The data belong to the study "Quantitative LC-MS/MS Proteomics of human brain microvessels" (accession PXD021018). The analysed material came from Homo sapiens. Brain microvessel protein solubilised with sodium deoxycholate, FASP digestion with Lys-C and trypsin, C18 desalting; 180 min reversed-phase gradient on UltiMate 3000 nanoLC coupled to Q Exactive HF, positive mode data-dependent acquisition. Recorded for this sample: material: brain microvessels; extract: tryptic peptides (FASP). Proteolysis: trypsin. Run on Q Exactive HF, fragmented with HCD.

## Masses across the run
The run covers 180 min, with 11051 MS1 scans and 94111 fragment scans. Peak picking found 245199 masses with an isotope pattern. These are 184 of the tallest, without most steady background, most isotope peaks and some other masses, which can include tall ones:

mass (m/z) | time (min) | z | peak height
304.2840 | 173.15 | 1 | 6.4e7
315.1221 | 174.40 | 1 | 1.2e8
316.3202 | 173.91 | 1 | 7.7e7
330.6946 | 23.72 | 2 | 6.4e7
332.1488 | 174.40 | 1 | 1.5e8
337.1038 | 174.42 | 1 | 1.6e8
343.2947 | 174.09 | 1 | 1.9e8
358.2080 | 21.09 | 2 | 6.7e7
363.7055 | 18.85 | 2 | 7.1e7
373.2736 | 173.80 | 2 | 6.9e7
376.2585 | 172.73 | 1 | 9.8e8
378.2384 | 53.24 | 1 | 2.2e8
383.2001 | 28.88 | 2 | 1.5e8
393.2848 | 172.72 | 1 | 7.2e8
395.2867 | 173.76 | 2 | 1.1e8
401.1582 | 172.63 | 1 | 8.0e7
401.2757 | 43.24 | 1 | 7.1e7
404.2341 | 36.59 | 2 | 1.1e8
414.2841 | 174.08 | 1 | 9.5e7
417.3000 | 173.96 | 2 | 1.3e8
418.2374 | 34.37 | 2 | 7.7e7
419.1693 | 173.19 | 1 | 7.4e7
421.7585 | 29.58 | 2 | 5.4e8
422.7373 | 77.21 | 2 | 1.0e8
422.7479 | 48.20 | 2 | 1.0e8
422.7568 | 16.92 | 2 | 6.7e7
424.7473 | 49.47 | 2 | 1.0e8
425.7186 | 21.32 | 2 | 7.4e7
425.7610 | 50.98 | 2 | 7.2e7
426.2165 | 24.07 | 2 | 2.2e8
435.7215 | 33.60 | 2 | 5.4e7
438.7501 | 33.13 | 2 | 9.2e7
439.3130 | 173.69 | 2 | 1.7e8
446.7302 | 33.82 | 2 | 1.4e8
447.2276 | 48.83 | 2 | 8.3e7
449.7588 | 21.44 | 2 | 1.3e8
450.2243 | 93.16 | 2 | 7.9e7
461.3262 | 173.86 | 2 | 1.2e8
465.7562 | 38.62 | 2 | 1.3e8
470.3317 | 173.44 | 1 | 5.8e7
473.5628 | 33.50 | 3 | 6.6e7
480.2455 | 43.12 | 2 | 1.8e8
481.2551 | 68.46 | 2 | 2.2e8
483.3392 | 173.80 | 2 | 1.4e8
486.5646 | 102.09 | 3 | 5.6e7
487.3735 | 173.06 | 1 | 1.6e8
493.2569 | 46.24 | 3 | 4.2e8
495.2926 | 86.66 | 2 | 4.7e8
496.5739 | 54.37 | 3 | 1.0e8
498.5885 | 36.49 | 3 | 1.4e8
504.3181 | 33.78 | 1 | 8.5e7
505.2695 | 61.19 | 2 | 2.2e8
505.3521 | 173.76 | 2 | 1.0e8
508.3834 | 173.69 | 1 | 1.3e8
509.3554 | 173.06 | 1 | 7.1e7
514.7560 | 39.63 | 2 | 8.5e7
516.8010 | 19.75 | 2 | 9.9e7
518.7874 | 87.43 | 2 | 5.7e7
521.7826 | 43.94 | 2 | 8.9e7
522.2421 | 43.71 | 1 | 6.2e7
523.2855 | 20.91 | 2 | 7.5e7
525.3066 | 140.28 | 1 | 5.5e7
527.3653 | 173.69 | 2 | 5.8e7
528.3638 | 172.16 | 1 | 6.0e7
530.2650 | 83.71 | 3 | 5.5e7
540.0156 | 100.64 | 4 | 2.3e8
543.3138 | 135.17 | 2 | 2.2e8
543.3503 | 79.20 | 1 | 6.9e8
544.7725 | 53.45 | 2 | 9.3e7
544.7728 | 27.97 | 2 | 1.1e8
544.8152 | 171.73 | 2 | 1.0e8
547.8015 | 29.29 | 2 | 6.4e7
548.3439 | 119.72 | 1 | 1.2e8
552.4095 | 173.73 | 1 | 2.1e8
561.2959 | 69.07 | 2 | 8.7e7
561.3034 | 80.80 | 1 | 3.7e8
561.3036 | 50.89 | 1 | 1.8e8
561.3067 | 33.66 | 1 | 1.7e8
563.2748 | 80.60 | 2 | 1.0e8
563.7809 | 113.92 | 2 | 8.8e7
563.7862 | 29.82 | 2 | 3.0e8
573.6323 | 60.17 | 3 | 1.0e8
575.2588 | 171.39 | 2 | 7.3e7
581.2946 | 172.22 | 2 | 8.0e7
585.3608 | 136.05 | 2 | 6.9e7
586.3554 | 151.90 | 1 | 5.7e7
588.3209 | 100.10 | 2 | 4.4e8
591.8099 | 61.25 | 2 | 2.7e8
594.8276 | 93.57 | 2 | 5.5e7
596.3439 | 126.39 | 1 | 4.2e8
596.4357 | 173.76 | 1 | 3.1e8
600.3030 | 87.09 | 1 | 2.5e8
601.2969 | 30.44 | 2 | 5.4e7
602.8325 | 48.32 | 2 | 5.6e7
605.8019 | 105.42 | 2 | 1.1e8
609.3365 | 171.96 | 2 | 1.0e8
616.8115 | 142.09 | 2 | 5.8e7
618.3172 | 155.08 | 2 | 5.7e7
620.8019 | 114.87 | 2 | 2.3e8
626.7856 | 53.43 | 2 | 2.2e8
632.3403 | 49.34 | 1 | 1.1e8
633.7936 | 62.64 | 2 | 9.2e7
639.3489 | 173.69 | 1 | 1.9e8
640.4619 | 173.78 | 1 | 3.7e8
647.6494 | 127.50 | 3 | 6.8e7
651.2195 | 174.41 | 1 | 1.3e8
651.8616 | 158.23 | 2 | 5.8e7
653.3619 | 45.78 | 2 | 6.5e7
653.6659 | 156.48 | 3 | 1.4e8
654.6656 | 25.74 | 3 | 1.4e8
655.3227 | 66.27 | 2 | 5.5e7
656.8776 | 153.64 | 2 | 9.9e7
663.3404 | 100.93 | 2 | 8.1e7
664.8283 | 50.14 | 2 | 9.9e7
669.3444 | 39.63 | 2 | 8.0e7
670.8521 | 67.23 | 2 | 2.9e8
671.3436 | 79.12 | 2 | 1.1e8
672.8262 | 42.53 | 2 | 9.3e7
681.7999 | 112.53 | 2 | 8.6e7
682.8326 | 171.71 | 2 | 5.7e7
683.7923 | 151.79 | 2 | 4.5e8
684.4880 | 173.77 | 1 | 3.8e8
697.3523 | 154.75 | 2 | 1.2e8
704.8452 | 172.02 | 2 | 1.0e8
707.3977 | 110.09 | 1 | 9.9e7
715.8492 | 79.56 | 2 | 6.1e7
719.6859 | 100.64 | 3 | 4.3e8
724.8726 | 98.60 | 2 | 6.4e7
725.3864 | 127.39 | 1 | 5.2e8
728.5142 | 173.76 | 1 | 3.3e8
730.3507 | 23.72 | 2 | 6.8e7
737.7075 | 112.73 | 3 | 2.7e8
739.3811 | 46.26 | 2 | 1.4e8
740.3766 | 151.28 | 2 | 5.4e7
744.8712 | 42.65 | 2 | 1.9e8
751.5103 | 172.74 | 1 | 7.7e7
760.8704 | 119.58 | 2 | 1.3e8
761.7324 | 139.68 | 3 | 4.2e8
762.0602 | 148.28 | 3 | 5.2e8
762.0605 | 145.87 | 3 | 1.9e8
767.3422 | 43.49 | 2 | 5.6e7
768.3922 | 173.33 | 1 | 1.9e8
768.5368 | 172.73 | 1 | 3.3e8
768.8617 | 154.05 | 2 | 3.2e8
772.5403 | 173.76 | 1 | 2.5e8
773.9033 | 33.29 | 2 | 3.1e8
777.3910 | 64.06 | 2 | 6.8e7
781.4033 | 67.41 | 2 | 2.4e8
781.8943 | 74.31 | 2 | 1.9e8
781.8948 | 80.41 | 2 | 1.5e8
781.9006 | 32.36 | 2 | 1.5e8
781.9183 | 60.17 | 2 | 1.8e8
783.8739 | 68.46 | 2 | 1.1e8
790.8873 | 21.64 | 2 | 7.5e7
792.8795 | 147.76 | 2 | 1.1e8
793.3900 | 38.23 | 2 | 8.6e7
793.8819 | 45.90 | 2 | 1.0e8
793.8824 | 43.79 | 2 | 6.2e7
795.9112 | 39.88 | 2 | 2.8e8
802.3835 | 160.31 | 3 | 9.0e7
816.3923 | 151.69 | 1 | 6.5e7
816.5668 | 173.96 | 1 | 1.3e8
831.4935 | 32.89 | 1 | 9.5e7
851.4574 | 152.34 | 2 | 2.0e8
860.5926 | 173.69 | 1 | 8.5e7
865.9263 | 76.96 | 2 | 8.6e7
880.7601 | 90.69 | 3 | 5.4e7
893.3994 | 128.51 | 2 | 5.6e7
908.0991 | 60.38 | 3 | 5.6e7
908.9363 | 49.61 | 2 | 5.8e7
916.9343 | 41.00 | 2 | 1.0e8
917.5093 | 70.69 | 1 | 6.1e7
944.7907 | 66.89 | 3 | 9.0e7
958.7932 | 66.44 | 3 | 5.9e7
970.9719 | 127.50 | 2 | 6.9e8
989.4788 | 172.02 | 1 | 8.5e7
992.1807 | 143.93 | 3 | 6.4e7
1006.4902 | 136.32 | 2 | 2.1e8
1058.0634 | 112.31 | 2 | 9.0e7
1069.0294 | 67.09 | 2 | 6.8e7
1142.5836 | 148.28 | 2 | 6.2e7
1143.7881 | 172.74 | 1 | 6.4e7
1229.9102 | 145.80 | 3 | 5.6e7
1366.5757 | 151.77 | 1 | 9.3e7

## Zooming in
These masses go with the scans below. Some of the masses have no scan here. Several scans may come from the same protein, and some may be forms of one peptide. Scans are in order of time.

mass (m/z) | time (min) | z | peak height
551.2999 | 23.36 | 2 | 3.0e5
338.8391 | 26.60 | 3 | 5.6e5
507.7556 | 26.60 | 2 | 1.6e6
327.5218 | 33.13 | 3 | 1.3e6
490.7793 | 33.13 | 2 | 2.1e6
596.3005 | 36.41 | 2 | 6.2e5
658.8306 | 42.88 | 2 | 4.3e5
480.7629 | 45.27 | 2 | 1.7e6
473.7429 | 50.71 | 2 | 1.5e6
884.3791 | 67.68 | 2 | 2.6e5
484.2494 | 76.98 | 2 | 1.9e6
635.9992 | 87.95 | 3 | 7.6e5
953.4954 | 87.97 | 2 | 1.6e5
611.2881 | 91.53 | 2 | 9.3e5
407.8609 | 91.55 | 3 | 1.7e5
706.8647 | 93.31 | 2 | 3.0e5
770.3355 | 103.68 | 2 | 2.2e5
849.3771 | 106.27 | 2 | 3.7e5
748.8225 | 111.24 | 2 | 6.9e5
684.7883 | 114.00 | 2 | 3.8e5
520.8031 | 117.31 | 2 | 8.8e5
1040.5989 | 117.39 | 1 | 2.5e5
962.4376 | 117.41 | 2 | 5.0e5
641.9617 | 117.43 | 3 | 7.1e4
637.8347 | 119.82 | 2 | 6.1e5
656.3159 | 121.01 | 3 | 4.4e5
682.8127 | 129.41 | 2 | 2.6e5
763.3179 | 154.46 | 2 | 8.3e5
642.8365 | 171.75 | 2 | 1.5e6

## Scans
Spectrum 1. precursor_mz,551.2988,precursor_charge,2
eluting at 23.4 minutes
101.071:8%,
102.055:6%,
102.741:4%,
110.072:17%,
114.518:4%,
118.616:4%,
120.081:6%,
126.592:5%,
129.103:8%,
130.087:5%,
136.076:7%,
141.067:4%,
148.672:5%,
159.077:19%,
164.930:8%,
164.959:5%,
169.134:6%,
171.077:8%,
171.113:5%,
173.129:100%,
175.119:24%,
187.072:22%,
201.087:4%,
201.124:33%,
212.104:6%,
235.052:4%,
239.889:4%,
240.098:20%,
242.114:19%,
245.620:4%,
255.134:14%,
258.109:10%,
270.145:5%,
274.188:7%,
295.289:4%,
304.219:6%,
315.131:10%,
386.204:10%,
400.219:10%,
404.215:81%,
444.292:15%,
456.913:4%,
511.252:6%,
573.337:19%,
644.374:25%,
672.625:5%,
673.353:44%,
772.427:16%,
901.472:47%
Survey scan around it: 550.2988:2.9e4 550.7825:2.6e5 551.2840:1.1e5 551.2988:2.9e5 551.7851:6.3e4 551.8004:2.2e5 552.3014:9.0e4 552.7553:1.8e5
ID: TVEQAEAVVR
Match confidence: 99%
Other possibilities: n/a
Annotation:
imm(Q) 101.071
imm(E) 102.055
int. AV 171.113
a2+ 173.129
y1+ 175.119
int. AE 201.087
b2+ 201.124
int. EQ-H2O 240.098
int. EQ 258.109
y2+ 274.188
y4+ 444.292
b5-H2O+ 511.252
y5+ 573.337
y6+ 644.374
y7+ 772.427
y8+ 901.472

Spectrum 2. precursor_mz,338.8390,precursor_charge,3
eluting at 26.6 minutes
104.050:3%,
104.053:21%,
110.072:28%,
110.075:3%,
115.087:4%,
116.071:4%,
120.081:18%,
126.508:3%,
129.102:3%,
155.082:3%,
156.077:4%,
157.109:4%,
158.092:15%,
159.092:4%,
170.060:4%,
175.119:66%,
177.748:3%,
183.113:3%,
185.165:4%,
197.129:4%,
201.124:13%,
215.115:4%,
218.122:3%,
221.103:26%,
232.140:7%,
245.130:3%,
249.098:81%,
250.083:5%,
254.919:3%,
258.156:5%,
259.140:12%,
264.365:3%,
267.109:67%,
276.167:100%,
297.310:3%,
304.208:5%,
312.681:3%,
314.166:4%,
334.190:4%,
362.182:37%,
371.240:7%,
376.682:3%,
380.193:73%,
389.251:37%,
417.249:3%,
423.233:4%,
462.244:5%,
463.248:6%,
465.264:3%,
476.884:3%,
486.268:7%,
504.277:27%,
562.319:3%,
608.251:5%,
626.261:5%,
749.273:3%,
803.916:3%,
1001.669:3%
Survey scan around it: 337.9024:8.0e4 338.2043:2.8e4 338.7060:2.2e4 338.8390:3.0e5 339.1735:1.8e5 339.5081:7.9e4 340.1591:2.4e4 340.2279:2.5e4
ID: EHIMDLTR
Match confidence: 99%
Other possibilities: n/a
Annotation:
imm(M) 104.053
imm(H) 110.072
y1-H2O+ 157.109
y1-NH3+ 158.092
y1+ 175.119
int. IM 245.130
b2-H2O+ 249.098
y2-H2O+ 258.156
y2-NH3+ 259.140
b2+ 267.109
y2+ 276.167
b3-H2O+ 362.182
y3-H2O+ 371.240
b3+ 380.193
y3+ 389.251
y4-H2O+ 486.268
y4+ 504.277
b5-H2O+ 608.251
b5+ 626.261

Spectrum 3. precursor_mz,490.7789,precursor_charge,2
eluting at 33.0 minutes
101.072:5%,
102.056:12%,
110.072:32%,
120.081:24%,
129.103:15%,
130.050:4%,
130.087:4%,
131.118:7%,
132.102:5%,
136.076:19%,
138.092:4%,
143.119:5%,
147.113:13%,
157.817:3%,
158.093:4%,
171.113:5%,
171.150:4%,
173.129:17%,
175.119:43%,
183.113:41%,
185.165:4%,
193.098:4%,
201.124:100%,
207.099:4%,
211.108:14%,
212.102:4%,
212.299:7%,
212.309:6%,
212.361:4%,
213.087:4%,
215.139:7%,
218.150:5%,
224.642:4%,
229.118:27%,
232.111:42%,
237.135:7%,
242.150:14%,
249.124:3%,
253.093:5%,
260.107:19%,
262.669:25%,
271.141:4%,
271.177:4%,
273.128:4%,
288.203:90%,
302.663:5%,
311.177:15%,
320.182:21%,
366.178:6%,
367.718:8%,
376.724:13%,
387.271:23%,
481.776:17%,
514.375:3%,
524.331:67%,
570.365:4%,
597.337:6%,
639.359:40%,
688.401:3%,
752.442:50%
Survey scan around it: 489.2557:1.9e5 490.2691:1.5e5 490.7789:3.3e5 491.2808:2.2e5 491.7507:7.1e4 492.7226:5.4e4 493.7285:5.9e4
ID: EVLDHVLR
Match confidence: 99%
Other possibilities: n/a
Annotation:
a1+ 102.056
imm(H) 110.072
y1-NH3+ 158.093
y1+ 175.119
a2+ 201.124
b2-H2O+ 211.108
b2+ 229.118
int. HV 237.135
int. DH 253.093
y4++ 262.669
y2-NH3+ 271.177
y2+ 288.203
y5-H2O++ 311.177
y5++ 320.182
int. LDH 366.178
y6-H2O++ 367.718
y6++ 376.724
y3+ 387.271
precursor-H2O++ 481.776
y4+ 524.331
y5+ 639.359
y6+ 752.442

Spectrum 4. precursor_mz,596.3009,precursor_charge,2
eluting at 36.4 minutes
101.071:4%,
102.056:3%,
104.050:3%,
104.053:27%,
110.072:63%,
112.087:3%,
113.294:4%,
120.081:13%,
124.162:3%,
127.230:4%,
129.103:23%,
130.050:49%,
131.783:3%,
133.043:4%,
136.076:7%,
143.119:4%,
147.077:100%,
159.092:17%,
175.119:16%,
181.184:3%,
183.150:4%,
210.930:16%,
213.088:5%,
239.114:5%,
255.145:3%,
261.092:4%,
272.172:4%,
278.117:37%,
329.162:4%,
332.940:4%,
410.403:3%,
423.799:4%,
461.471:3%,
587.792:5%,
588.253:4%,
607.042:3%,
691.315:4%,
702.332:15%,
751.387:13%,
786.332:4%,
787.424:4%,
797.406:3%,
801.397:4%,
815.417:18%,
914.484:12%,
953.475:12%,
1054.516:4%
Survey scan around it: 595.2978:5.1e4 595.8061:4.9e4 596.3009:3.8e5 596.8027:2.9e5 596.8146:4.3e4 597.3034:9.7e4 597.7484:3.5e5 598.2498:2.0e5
ID: KVEETDIVMQ
Match confidence: 80%
Other possibilities: n/a
Annotation:
imm(Q) 101.071
imm(E) 102.056
imm(M) 104.053
y1-NH3+ 130.050
y1+ 147.077
y2-NH3+ 261.092
y2+ 278.117
precursor-NH3++ 587.792
b6+ 702.332
a7+ 787.424
b7-H2O+ 797.406
b7+ 815.417
b8+ 914.484

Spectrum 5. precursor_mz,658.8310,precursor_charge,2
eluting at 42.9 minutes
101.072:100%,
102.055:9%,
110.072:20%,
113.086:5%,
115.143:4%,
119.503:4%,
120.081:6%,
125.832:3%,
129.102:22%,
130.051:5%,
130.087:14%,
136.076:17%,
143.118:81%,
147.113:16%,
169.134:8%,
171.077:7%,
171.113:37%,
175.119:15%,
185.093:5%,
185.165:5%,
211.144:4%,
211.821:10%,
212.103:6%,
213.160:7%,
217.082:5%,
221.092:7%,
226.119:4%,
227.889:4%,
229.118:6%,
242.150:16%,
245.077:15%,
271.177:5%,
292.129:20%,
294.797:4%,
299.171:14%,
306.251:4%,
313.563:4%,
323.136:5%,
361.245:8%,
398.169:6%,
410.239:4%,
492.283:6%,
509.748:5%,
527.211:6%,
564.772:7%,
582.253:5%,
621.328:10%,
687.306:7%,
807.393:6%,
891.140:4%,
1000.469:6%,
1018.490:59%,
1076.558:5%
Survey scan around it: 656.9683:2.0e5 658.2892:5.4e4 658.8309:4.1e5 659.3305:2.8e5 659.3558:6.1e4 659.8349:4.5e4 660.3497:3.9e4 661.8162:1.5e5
ID: GLQPNGEEMTLK
Match confidence: 99%
Other possibilities: n/a
Annotation:
imm(Q) 101.072
imm(E) 102.055
y1-H2O+ 129.102
y1-NH3+ 130.087
a2+ 143.118
y1+ 147.113
b2+ 171.113
int. PN 212.103
int. QP 226.119
int. LQ 242.150
a3+ 271.177
b3+ 299.171
y3+ 361.245
int. PNGE 398.169
y4+ 492.283
y9++ 509.748
int. PNGEE 527.211
y10-H2O++ 564.772
y5+ 621.328
y7+ 807.393
y9-H2O+ 1000.469
y9+ 1018.490

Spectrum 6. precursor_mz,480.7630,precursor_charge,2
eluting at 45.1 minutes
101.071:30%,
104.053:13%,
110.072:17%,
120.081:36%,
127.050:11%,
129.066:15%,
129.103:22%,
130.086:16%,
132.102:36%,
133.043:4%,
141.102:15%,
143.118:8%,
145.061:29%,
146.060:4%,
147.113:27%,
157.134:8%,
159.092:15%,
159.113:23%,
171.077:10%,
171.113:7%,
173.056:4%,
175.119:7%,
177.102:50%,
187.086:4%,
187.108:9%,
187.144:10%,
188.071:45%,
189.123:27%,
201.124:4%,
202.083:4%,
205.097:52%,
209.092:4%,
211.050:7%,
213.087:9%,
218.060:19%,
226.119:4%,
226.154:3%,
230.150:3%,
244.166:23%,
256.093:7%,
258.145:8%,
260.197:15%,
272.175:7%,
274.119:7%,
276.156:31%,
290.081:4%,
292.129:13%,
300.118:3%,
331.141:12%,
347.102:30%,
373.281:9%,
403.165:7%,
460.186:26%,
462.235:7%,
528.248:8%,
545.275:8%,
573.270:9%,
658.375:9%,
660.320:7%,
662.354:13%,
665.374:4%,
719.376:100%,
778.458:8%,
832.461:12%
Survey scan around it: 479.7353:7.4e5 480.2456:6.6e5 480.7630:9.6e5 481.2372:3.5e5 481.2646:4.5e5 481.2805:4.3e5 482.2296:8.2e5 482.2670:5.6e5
ID: GAIGC(cam)ELLK
Match confidence: 99%
Other possibilities: n/a
Annotation:
a2+ 101.071
b2+ 129.066
y1-H2O+ 129.103
y1-NH3+ 130.086
imm(C(cam)) 133.043
y1+ 147.113
y2+ 260.197
int. IGC(cam) 331.141
int. GC(cam)E 347.102
y3+ 373.281
int. C(cam)EL 403.165
int. IGC(cam)E 460.186
y5+ 662.354
y6+ 719.376
y7+ 832.461

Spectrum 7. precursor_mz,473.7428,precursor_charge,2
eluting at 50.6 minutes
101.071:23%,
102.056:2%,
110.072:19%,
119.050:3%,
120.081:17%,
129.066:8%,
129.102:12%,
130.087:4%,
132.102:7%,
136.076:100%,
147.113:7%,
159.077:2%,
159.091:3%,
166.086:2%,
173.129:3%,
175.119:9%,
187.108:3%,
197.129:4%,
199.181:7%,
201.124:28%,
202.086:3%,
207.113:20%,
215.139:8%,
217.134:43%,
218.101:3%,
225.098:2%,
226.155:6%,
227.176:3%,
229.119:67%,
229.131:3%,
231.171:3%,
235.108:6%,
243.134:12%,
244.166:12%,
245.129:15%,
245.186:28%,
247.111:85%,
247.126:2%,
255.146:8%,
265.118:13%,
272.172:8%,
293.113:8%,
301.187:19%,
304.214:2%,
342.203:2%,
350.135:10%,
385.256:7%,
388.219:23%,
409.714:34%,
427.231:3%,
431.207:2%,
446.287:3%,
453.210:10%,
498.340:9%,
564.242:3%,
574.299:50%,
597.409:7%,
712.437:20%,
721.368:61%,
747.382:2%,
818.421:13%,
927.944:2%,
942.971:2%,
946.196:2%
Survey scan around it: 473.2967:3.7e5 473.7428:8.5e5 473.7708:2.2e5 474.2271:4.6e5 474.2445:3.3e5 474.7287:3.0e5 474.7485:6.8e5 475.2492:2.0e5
ID: GAPFWSGPK
Match confidence: 99%
Other possibilities: n/a
Annotation:
a2+ 101.071
imm(F) 120.081
b2+ 129.066
y1-H2O+ 129.102
y1-NH3+ 130.087
y1+ 147.113
imm(W) 159.091
y2-H2O+ 226.155
y2+ 244.166
y3+ 301.187
y4+ 388.219
y7++ 409.714
int. PFW 431.207
y5+ 574.299
y6+ 721.368
y7+ 818.421

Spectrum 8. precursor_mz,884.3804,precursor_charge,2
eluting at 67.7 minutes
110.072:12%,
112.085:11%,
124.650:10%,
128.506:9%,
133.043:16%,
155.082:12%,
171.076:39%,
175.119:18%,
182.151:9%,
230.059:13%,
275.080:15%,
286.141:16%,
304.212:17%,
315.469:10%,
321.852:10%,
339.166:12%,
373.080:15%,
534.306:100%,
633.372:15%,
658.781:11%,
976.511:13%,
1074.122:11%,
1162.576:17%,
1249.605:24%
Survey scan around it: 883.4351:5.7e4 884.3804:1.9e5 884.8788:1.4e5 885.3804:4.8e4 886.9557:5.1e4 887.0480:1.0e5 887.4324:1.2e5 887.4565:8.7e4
ID: C(cam)NDESGEDVEVPYVR
Match confidence: 99%
Other possibilities: n/a
Annotation:
a1+ 133.043
y1+ 175.119
b2+ 275.080
b3-NH3+ 373.080
y4+ 534.306
y5+ 633.372
y8+ 976.511
y10+ 1162.576
y11+ 1249.605

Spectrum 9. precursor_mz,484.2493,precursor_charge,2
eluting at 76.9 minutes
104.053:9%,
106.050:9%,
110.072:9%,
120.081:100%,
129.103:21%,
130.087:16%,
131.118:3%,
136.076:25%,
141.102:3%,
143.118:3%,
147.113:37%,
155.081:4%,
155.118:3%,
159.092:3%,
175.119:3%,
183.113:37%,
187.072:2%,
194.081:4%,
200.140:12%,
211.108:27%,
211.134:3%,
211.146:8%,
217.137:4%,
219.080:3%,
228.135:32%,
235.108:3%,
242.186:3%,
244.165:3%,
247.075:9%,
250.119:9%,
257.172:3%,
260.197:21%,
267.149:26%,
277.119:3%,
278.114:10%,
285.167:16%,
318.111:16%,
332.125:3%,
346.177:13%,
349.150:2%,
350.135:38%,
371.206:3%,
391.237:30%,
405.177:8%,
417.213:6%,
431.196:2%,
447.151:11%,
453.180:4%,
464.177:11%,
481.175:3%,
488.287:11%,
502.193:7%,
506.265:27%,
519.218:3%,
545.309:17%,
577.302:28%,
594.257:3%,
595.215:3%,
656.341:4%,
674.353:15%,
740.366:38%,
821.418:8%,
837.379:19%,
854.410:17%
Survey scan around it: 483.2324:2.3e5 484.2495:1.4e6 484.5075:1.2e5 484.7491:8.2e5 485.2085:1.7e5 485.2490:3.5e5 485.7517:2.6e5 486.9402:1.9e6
ID: LNYADMLK
Match confidence: 99%
Other possibilities: n/a
Annotation:
imm(M) 104.053
y1-H2O+ 129.103
y1-NH3+ 130.087
imm(Y) 136.076
y1+ 147.113
int. AD 187.072
a2+ 200.140
b2-NH3+ 211.108
int. DM-CO 219.080
b2+ 228.135
int. YA 235.108
y2-H2O+ 242.186
int. DM 247.075
int. NY-CO 250.119
y2+ 260.197
int. NY 278.114
int. ADM 318.111
int. NYA 349.150
int. YAD 350.135
y3+ 391.237
int. ADML 431.196
int. NYAD 464.177
int. YADM 481.175
y4+ 506.265
y5+ 577.302
y6+ 740.366
y7-NH3+ 837.379
y7+ 854.410

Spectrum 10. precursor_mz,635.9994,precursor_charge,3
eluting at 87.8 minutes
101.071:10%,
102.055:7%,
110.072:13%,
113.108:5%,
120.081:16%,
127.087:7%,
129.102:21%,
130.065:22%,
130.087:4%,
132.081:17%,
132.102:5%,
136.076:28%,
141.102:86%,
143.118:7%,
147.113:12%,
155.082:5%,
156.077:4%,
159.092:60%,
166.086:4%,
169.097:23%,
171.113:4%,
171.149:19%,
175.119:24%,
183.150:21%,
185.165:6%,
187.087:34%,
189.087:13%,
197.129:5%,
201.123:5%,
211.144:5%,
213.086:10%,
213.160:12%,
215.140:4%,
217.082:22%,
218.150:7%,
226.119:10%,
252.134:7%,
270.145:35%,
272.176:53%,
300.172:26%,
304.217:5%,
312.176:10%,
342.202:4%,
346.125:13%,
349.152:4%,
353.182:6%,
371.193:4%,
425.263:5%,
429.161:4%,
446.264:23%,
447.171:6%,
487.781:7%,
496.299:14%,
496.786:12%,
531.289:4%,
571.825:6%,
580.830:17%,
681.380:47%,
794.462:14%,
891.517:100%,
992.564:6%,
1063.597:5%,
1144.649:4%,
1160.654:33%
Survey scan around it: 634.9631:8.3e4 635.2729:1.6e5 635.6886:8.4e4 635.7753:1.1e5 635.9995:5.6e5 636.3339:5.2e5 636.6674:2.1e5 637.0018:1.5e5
ID: LWSEETPATPIGQAIHR
Match confidence: 99%
Other possibilities: n/a
Annotation:
imm(Q) 101.071
imm(E) 102.055
imm(H) 110.072
int. PA-CO 141.102
int. IG-CO 143.118
imm(W) 159.092
int. PA 169.097
int. IG 171.113
y1+ 175.119
int. PI-CO 183.150
int. SE-CO 189.087
int. PI 211.144
int. SE 217.082
int. TPA-H2O 252.134
int. TPA 270.145
a2+ 272.176
b2+ 300.172
y2+ 312.176
int. SEE 346.125
int. TPAT 371.193
y3+ 425.263
y8++ 446.264
int. SEET 447.171
y9-H2O++ 487.781
y4+ 496.299
y9++ 496.786
y11-H2O++ 571.825
y11++ 580.830
y6+ 681.380
y7+ 794.462
y8+ 891.517
y9+ 992.564
y10+ 1063.597
y11+ 1160.654

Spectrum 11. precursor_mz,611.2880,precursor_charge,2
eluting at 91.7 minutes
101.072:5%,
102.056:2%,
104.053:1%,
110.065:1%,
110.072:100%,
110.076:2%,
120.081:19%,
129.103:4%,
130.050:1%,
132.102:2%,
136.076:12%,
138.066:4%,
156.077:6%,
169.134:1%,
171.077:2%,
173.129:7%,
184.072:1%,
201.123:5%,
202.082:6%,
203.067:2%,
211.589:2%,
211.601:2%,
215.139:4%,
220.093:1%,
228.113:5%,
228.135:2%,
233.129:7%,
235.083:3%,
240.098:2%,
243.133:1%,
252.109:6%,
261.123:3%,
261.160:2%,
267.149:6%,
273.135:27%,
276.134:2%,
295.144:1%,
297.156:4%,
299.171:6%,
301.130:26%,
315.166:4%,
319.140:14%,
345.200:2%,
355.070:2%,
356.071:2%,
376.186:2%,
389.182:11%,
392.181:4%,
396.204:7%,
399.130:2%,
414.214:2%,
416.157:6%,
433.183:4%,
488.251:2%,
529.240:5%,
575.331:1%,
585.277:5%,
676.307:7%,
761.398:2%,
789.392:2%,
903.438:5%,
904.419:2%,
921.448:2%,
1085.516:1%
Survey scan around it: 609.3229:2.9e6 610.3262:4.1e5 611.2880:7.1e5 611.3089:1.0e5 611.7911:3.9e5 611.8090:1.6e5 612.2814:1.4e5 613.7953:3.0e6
ID: HYLDFINHY
Match confidence: 99%
Other possibilities: n/a
Annotation:
imm(H) 110.072
imm(F) 120.081
imm(Y) 136.076
int. IN 228.135
int. NH 252.109
int. FI 261.160
a2+ 273.135
b2+ 301.130
y2+ 319.140
int. LDF 376.186
int. YLD 392.181
b3-H2O+ 396.204
b3+ 414.214
y3-NH3+ 416.157
y3+ 433.183
b4+ 529.240
b5+ 676.307
a6+ 761.398
b6+ 789.392
b7+ 903.438
y7-NH3+ 904.419
y7+ 921.448

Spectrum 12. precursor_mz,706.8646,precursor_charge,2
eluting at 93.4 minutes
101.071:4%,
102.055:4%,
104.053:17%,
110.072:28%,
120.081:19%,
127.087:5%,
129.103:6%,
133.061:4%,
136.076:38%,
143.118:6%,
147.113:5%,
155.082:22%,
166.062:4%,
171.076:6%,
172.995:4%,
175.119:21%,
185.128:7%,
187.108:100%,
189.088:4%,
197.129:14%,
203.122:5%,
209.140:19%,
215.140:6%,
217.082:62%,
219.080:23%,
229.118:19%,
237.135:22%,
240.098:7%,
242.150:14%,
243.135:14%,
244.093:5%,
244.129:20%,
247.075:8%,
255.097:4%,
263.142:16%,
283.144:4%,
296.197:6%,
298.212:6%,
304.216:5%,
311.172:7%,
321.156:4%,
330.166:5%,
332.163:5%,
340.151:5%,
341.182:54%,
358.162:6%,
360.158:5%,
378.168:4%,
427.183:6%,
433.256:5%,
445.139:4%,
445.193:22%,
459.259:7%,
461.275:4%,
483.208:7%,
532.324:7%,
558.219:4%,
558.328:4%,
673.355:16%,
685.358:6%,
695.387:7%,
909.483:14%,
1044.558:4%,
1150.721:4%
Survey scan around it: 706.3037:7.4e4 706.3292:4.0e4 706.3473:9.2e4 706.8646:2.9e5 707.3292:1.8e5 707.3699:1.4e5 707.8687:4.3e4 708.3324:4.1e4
ID: HVPVVYVDYPGPA
Match confidence: 99%
Other possibilities: n/a
Annotation:
imm(H) 110.072
imm(Y) 136.076
y2+ 187.108
a2+ 209.140
b2+ 237.135
y3+ 244.129
int. VPV 296.197
y4+ 341.182
int. YVD 378.168
b4+ 433.256
int. PVVY 459.259
int. VVYV 461.275
b5+ 532.324
int. PVVYV 558.328
int. PVVYVD 673.355
b6+ 695.387
b8+ 909.483

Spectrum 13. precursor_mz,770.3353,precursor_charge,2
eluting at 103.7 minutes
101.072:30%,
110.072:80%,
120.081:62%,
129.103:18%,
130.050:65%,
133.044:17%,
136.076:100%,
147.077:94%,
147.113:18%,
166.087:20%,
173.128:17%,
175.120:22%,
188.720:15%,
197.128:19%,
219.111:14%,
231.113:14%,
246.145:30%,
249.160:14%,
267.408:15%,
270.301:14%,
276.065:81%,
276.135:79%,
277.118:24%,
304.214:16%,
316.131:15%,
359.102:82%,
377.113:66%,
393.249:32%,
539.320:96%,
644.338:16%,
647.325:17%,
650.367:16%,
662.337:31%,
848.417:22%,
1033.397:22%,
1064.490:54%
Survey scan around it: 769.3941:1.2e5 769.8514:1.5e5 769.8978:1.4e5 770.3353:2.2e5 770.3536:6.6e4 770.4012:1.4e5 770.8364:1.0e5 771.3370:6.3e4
ID: C(cam)DTVDTWLDDTAK
Match confidence: 99%
Other possibilities: n/a
Annotation:
y1-H2O+ 129.103
a1+ 133.044
y1+ 147.113
b2+ 276.065
b3-H2O+ 359.102
b3+ 377.113
y6+ 662.337
y7+ 848.417
y9+ 1064.490

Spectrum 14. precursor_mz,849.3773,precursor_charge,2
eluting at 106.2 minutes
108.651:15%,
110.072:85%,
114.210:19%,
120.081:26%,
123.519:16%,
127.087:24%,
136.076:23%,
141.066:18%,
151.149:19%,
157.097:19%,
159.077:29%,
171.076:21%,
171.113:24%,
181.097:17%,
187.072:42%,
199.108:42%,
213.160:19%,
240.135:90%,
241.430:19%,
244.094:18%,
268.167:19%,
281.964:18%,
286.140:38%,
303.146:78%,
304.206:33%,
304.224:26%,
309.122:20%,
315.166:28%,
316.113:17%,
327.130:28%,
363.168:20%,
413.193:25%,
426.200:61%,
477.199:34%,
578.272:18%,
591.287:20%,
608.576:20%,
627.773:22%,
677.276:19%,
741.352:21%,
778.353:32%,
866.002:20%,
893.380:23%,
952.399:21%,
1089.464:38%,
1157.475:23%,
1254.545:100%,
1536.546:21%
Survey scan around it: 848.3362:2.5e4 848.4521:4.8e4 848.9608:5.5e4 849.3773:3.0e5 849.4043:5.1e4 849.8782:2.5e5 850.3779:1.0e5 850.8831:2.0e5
ID: GTVGEPTYDAEFQHF
Match confidence: 99%
Other possibilities: n/a
Annotation:
imm(H) 110.072
imm(F) 120.081
imm(Y) 136.076
b2-H2O+ 141.066
int. VG 157.097
b2+ 159.077
int. PT-CO 171.113
int. PT-H2O 181.097
int. GE 187.072
int. PT 199.108
b3-H2O+ 240.135
int. VGE 286.140
y2+ 303.146
b4+ 315.166
int. DAE 316.113
y3-H2O+ 413.193
b5-H2O+ 426.200
int. PTYD 477.199
y4+ 578.272
y10++ 627.773
int. PTYDAE 677.276
y6+ 778.353
y7+ 893.380
y10+ 1254.545

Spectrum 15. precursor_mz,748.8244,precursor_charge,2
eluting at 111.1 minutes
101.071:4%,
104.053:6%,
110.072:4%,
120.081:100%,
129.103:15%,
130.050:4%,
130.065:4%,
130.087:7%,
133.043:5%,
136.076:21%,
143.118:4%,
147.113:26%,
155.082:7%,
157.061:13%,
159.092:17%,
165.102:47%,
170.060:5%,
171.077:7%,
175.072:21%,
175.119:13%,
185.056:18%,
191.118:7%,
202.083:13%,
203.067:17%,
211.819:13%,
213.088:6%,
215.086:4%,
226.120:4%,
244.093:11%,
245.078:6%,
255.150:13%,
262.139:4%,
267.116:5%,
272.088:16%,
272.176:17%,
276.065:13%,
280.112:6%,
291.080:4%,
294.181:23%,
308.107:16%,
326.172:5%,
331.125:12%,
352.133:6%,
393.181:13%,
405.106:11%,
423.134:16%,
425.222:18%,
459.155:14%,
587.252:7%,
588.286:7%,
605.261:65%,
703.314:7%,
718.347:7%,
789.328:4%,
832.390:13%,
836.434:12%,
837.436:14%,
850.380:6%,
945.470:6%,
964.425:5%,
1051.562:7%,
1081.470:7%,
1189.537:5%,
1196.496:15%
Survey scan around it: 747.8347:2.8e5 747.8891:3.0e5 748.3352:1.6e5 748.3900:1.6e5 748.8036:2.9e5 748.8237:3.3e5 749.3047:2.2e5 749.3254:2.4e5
ID: FC(cam)DEINLPDMDK
Match confidence: 99%
Other possibilities: n/a
Annotation:
imm(M) 104.053
imm(F) 120.081
y1-H2O+ 129.103
y1-NH3+ 130.087
imm(C(cam)) 133.043
y1+ 147.113
y2+ 262.139
a2+ 280.112
b2+ 308.107
int. LPD 326.172
y3+ 393.181
int. C(cam)DE 405.106
b3+ 423.134
int. PDMD 459.155
y5-H2O+ 587.252
y5+ 605.261
y6+ 718.347
y7+ 832.390
y8+ 945.470
y10+ 1189.537

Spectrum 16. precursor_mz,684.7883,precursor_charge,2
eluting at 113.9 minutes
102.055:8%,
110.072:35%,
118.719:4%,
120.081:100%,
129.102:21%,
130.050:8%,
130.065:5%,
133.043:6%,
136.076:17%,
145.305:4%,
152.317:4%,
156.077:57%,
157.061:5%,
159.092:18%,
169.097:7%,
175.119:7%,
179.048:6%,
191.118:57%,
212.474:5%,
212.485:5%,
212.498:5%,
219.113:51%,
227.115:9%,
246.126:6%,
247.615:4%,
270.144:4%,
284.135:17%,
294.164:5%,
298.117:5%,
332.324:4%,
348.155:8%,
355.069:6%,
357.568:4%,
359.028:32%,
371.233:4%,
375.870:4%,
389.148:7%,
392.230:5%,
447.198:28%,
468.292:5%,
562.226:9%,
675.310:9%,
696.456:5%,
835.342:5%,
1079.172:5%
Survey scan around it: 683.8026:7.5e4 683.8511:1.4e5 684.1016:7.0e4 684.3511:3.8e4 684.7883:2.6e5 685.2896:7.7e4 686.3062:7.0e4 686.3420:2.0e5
ID: FAEWC(cam)LDYGAH
Match confidence: 99%
Other possibilities: n/a
Annotation:
imm(E) 102.055
imm(H) 110.072
imm(F) 120.081
imm(C(cam)) 133.043
imm(Y) 136.076
y1+ 156.077
imm(W) 159.092
a2+ 191.118
b2+ 219.113
y2+ 227.115
y3+ 284.135
b3+ 348.155
int. C(cam)LD 389.148
y4+ 447.198
y5+ 562.226
y6+ 675.310
y7+ 835.342

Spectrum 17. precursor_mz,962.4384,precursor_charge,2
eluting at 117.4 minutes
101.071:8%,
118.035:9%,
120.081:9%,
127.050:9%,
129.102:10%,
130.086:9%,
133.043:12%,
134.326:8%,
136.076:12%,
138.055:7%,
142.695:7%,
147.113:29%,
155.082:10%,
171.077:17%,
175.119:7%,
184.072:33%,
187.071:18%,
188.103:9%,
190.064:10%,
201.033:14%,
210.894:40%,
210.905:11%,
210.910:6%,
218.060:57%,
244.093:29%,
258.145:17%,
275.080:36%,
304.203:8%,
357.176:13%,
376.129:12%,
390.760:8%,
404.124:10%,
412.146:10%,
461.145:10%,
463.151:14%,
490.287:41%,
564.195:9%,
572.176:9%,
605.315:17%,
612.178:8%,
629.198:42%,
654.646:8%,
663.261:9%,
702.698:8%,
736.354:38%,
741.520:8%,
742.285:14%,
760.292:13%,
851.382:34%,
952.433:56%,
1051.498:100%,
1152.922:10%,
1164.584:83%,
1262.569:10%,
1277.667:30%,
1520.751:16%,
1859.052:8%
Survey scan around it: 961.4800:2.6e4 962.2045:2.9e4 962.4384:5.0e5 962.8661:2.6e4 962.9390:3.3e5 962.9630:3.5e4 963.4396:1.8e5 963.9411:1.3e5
ID: GC(cam)GEGGEIIVTDMDTIEK
Match confidence: 99%
Other possibilities: n/a
Annotation:
y1-H2O+ 129.102
y1-NH3+ 130.086
imm(C(cam)) 133.043
y1+ 147.113
int. GE 187.071
a2+ 190.064
b2+ 218.060
int. GEG 244.093
y2-H2O+ 258.145
b3+ 275.080
int. GGEI 357.176
a4+ 376.129
b4+ 404.124
b5+ 461.145
int. TDMD 463.151
y4+ 490.287
y5+ 605.315
b7-H2O+ 629.198
y6+ 736.354
b8-H2O+ 742.285
b8+ 760.292
y7+ 851.382
y8+ 952.433
y9+ 1051.498
y10+ 1164.584
y11+ 1277.667
y14+ 1520.751

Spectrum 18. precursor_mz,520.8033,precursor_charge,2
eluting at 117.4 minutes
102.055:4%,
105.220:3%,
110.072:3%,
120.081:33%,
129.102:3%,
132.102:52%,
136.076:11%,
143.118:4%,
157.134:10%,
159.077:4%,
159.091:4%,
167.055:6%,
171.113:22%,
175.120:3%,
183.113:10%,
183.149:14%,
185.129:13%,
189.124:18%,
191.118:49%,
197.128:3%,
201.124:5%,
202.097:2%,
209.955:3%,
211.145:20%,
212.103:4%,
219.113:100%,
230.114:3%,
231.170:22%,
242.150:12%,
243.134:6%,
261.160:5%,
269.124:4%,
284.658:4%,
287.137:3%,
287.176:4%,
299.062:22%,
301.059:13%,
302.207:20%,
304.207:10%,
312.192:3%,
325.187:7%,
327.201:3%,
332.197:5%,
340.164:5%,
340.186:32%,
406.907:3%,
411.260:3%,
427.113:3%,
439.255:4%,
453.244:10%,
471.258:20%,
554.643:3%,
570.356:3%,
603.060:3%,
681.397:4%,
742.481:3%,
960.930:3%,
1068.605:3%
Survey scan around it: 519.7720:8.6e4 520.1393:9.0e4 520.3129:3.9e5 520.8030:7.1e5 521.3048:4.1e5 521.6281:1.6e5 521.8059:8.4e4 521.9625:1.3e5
ID: LAGTQPLEVL
Match confidence: 99%
Other possibilities: n/a
Annotation:
imm(E) 102.055
y1+ 132.102
a2+ 157.134
b2+ 185.129
int. AGT-H2O 212.103
int. AGT 230.114
y2+ 231.170
b3+ 242.150
int. GTQ-H2O 269.124
int. GTQ 287.137
b4-H2O+ 325.187
int. PLE 340.186
int. PLEV 439.255
b5-H2O+ 453.244
b5+ 471.258
y5+ 570.356
b7+ 681.397

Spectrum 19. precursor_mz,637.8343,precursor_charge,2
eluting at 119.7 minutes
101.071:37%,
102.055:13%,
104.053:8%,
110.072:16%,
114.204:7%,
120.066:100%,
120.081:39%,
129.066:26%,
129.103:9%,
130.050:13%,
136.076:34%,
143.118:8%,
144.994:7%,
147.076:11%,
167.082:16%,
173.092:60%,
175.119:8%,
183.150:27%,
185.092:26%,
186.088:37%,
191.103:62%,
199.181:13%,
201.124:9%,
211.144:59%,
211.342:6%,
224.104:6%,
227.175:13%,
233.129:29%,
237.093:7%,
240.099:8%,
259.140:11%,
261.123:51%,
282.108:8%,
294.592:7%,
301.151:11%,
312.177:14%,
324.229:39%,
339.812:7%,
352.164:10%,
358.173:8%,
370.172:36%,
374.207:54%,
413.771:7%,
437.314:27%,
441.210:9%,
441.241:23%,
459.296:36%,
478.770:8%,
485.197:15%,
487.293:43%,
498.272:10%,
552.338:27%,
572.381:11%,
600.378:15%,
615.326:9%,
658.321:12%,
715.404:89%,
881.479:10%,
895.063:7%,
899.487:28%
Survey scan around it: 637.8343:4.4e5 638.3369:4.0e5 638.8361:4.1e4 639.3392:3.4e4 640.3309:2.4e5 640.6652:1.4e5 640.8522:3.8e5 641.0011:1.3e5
ID: YPLIIDPSGQAT
Match confidence: 99%
Other possibilities: n/a
Annotation:
imm(Q) 101.071
y1-H2O+ 102.055
y1+ 120.066
imm(Y) 136.076
int. PS-H2O 167.082
y2-H2O+ 173.092
int. PL-CO 183.150
int. PS 185.092
int. GQ 186.088
y2+ 191.103
int. LI-CO 199.181
int. PL 211.144
int. LI 227.175
a2+ 233.129
b2+ 261.123
y3-H2O+ 301.151
int. PLI 324.229
y4-H2O+ 358.173
int. PSGQ 370.172
b3+ 374.207
int. PLII 437.314
int. PSGQA 441.210
a4+ 459.296
b4+ 487.293
int. PLIID 552.338
a5+ 572.381
b5+ 600.378
b6+ 715.404
b8-H2O+ 881.479
b8+ 899.487

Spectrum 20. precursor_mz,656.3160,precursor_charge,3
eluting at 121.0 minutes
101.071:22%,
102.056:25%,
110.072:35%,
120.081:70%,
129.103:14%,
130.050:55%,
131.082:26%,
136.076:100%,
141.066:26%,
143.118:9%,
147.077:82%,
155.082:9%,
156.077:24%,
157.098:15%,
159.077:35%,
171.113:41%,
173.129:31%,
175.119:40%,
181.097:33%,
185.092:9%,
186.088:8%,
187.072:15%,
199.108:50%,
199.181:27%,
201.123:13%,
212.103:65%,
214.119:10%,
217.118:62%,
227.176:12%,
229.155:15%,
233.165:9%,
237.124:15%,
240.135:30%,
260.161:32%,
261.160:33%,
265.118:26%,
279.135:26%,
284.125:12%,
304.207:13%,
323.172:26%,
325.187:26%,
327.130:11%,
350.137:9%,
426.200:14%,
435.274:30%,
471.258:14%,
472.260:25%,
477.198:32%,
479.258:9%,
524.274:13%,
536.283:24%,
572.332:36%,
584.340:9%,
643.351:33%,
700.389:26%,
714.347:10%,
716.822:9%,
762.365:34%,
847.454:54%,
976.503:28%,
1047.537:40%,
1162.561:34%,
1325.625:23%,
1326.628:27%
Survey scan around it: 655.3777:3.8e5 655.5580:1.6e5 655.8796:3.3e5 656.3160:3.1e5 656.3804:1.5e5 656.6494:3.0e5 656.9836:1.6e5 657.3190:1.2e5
Compared with scan 14, the neutral mass is about 269.19 Da heavier. Shared peaks include scan 14's b2+. Moved by the same mass, divided by the ion's charge: that scan's y2+ to 572.332 (y4+ here), y4+ to 847.454 (y6+ here), y6+ to 1047.537 (y8+ here), y7+ to 1162.561 (y9+ here), y10++ to 762.365 (y12++ here).
ID: GTVGEPTYDAEFQHFLR
Match confidence: 99%
Other possibilities: n/a
Annotation:
imm(Q) 101.071
imm(E) 102.056
imm(H) 110.072
imm(F) 120.081
a2+ 131.082
imm(Y) 136.076
b2-H2O+ 141.066
b2+ 159.077
y1+ 175.119
b3-H2O+ 240.135
int. GEP 284.125
int. YDA 350.137
b5-H2O+ 426.200
y3+ 435.274
int. PTYD 477.198
y8++ 524.274
y4+ 572.332
y5+ 700.389
y12++ 762.365
y6+ 847.454
y7+ 976.503
y8+ 1047.537
y9+ 1162.561
y10+ 1325.625
y10+ isotope 1326.628

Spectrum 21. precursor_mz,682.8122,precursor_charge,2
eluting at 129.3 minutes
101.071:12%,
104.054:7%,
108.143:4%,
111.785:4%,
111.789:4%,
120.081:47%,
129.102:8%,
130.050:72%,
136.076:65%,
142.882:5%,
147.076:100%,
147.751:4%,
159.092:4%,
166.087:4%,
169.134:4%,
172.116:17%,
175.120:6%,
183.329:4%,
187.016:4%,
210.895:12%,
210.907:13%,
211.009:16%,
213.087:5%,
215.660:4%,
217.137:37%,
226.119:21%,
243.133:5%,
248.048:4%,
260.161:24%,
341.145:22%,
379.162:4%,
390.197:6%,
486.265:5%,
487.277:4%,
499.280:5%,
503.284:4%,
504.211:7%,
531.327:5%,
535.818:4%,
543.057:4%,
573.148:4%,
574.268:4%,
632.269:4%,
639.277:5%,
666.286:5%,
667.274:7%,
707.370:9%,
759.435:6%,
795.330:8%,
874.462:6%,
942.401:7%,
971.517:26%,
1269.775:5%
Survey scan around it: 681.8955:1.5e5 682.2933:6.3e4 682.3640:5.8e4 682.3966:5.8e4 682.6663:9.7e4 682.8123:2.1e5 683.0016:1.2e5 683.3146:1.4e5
ID: YPQDYQFYIQ
Match confidence: 99%
Other possibilities: n/a
Annotation:
imm(Q) 101.071
imm(F) 120.081
y1-NH3+ 130.050
imm(Y) 136.076
y1+ 147.076
int. PQ 226.119
y2-NH3+ 243.133
y2+ 260.161
int. PQD 341.145
b4+ 504.211
int. PQDYQ 632.269
a5+ 639.277
b5+ 667.274
b6+ 795.330
b7+ 942.401

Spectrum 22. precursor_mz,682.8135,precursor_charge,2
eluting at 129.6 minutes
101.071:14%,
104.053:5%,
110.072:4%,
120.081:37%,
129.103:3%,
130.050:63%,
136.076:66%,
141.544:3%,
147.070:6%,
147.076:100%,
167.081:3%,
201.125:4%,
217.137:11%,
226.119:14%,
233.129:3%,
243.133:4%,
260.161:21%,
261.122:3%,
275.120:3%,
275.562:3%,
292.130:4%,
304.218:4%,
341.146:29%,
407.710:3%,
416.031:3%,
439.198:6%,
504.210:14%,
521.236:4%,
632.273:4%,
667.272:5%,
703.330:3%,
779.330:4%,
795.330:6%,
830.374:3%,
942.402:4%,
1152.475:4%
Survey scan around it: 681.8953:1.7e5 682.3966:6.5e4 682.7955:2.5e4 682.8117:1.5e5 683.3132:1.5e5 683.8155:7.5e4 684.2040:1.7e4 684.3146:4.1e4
The same precursor as scan 21 and at about the same time. The peaks in common include that scan's b4+, b5+, b6+, b7+, y1+ and y2+.
ID: YPQDYQFYIQ
Match confidence: 99%
Other possibilities: n/a
Annotation:
imm(Q) 101.071
imm(F) 120.081
y1-NH3+ 130.050
imm(Y) 136.076
y1+ 147.076
int. PQ 226.119
a2+ 233.129
y2-NH3+ 243.133
y2+ 260.161
b2+ 261.122
int. YQ 292.130
int. PQD 341.146
int. YQF 439.198
b4+ 504.210
b5+ 667.272
b6+ 795.330
b7+ 942.402

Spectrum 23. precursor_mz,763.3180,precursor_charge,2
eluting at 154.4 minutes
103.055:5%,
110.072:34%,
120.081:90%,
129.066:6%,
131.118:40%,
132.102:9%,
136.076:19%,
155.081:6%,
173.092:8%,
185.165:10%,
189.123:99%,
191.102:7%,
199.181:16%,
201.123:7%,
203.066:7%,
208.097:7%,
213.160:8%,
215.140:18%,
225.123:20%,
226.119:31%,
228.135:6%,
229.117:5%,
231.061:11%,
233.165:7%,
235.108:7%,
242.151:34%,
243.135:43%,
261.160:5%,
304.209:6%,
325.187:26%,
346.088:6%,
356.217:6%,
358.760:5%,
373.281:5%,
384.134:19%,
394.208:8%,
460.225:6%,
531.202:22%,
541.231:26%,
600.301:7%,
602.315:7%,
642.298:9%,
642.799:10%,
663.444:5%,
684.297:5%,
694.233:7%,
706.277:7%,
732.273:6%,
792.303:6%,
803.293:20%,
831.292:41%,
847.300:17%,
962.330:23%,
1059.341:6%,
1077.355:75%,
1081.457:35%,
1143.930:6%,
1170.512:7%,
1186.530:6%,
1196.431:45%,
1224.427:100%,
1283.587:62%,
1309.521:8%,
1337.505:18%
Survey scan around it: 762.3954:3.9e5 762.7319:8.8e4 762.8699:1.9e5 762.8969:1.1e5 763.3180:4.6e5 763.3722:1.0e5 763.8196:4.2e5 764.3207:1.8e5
ID: DDDSNFHMDFIVA
Match confidence: 99%
Other possibilities: n/a
Annotation:
imm(H) 110.072
imm(F) 120.081
int. IV-CO 185.165
y2+ 189.123
a2+ 203.066
int. IV 213.160
b2+ 231.061
int. FI-CO 233.165
int. FI 261.160
b3+ 346.088
int. HMD 384.134
int. FHMD 531.202
b6+ 694.233
a7+ 803.293
b7+ 831.292
b8+ 962.330
b9-H2O+ 1059.341
b9+ 1077.355
a10+ 1196.431
b10+ 1224.427
a11+ 1309.521
b11+ 1337.505

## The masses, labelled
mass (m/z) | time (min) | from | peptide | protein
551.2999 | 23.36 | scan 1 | TVEQAEAVVR | DYNC1H1
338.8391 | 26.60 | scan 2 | EHIMDLTR | DYNC1H1
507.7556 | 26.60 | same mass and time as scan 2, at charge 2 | EHIMDLTR | DYNC1H1
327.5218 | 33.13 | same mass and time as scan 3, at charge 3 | EVLDHVLR | DYNC1H1
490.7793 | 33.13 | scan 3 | EVLDHVLR | DYNC1H1
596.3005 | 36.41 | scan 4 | KVEETDIVMQ (uncertain) | DYNC1H1, if the peptide is right
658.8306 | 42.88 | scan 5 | GLQPNGEEMTLK | UBA1
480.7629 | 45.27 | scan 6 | GAIGC(cam)ELLK | UBA1 (or a close relative)
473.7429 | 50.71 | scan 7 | GAPFWSGPK | UBA1
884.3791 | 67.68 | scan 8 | C(cam)NDESGEDVEVPYVR | UBA1
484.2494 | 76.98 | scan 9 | LNYADMLK | DYNC1H1
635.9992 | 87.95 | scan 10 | LWSEETPATPIGQAIHR | DYNC1H1
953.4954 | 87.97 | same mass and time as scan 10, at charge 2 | LWSEETPATPIGQAIHR | DYNC1H1
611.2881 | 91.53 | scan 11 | HYLDFINHY | DYNC1H1
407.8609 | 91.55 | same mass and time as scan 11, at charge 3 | HYLDFINHY | DYNC1H1
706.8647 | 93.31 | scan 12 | HVPVVYVDYPGPA | DYNC1H1
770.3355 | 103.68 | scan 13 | C(cam)DTVDTWLDDTAK | DYNC1H1
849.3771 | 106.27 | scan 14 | GTVGEPTYDAEFQHF | DYNC1H1
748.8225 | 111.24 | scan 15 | FC(cam)DEINLPDMDK | DYNC1H1
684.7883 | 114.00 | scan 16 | FAEWC(cam)LDYGAH | LANCL2
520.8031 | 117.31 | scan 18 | LAGTQPLEVL | UBA1
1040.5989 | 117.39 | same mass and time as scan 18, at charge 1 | LAGTQPLEVL | UBA1
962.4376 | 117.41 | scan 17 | GC(cam)GEGGEIIVTDMDTIEK | UBA1
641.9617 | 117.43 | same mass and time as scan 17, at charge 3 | GC(cam)GEGGEIIVTDMDTIEK | UBA1
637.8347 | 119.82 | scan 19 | YPLIIDPSGQAT | DYNC1H1
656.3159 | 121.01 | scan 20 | GTVGEPTYDAEFQHFLR | DYNC1H1
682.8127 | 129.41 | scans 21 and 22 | YPQDYQFYIQ | SSR1
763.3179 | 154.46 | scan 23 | DDDSNFHMDFIVA | UBA1
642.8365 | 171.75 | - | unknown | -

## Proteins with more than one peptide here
- Scans 1, 2, 3, 9, 10, 11, 12, 13, 14, 15, 19 and 20: 12 peptides of Cytoplasmic dynein 1 heavy chain 1 (DYNC1H1, Q14204). These scans cover residues 2444-2451, 2662-2673, 2730-2742, 2914-2921, 3175-3183, 3400-3407, 3586-3597, 3894-3910, 3928-3937, 3973-3989 and 4216-4228 of its 4646 residues. Scan 4 may belong here too.
- Scans 5, 6, 7, 8, 17, 18 and 23: 7 peptides of Ubiquitin-like modifier-activating enzyme 1 (UBA1, P22314). These scans cover residues 477-485, 493-510, 679-688, 738-746, 852-864, 962-973 and 1040-1054 of its 1058 residues. 1 of the peptides could also come from a close relative.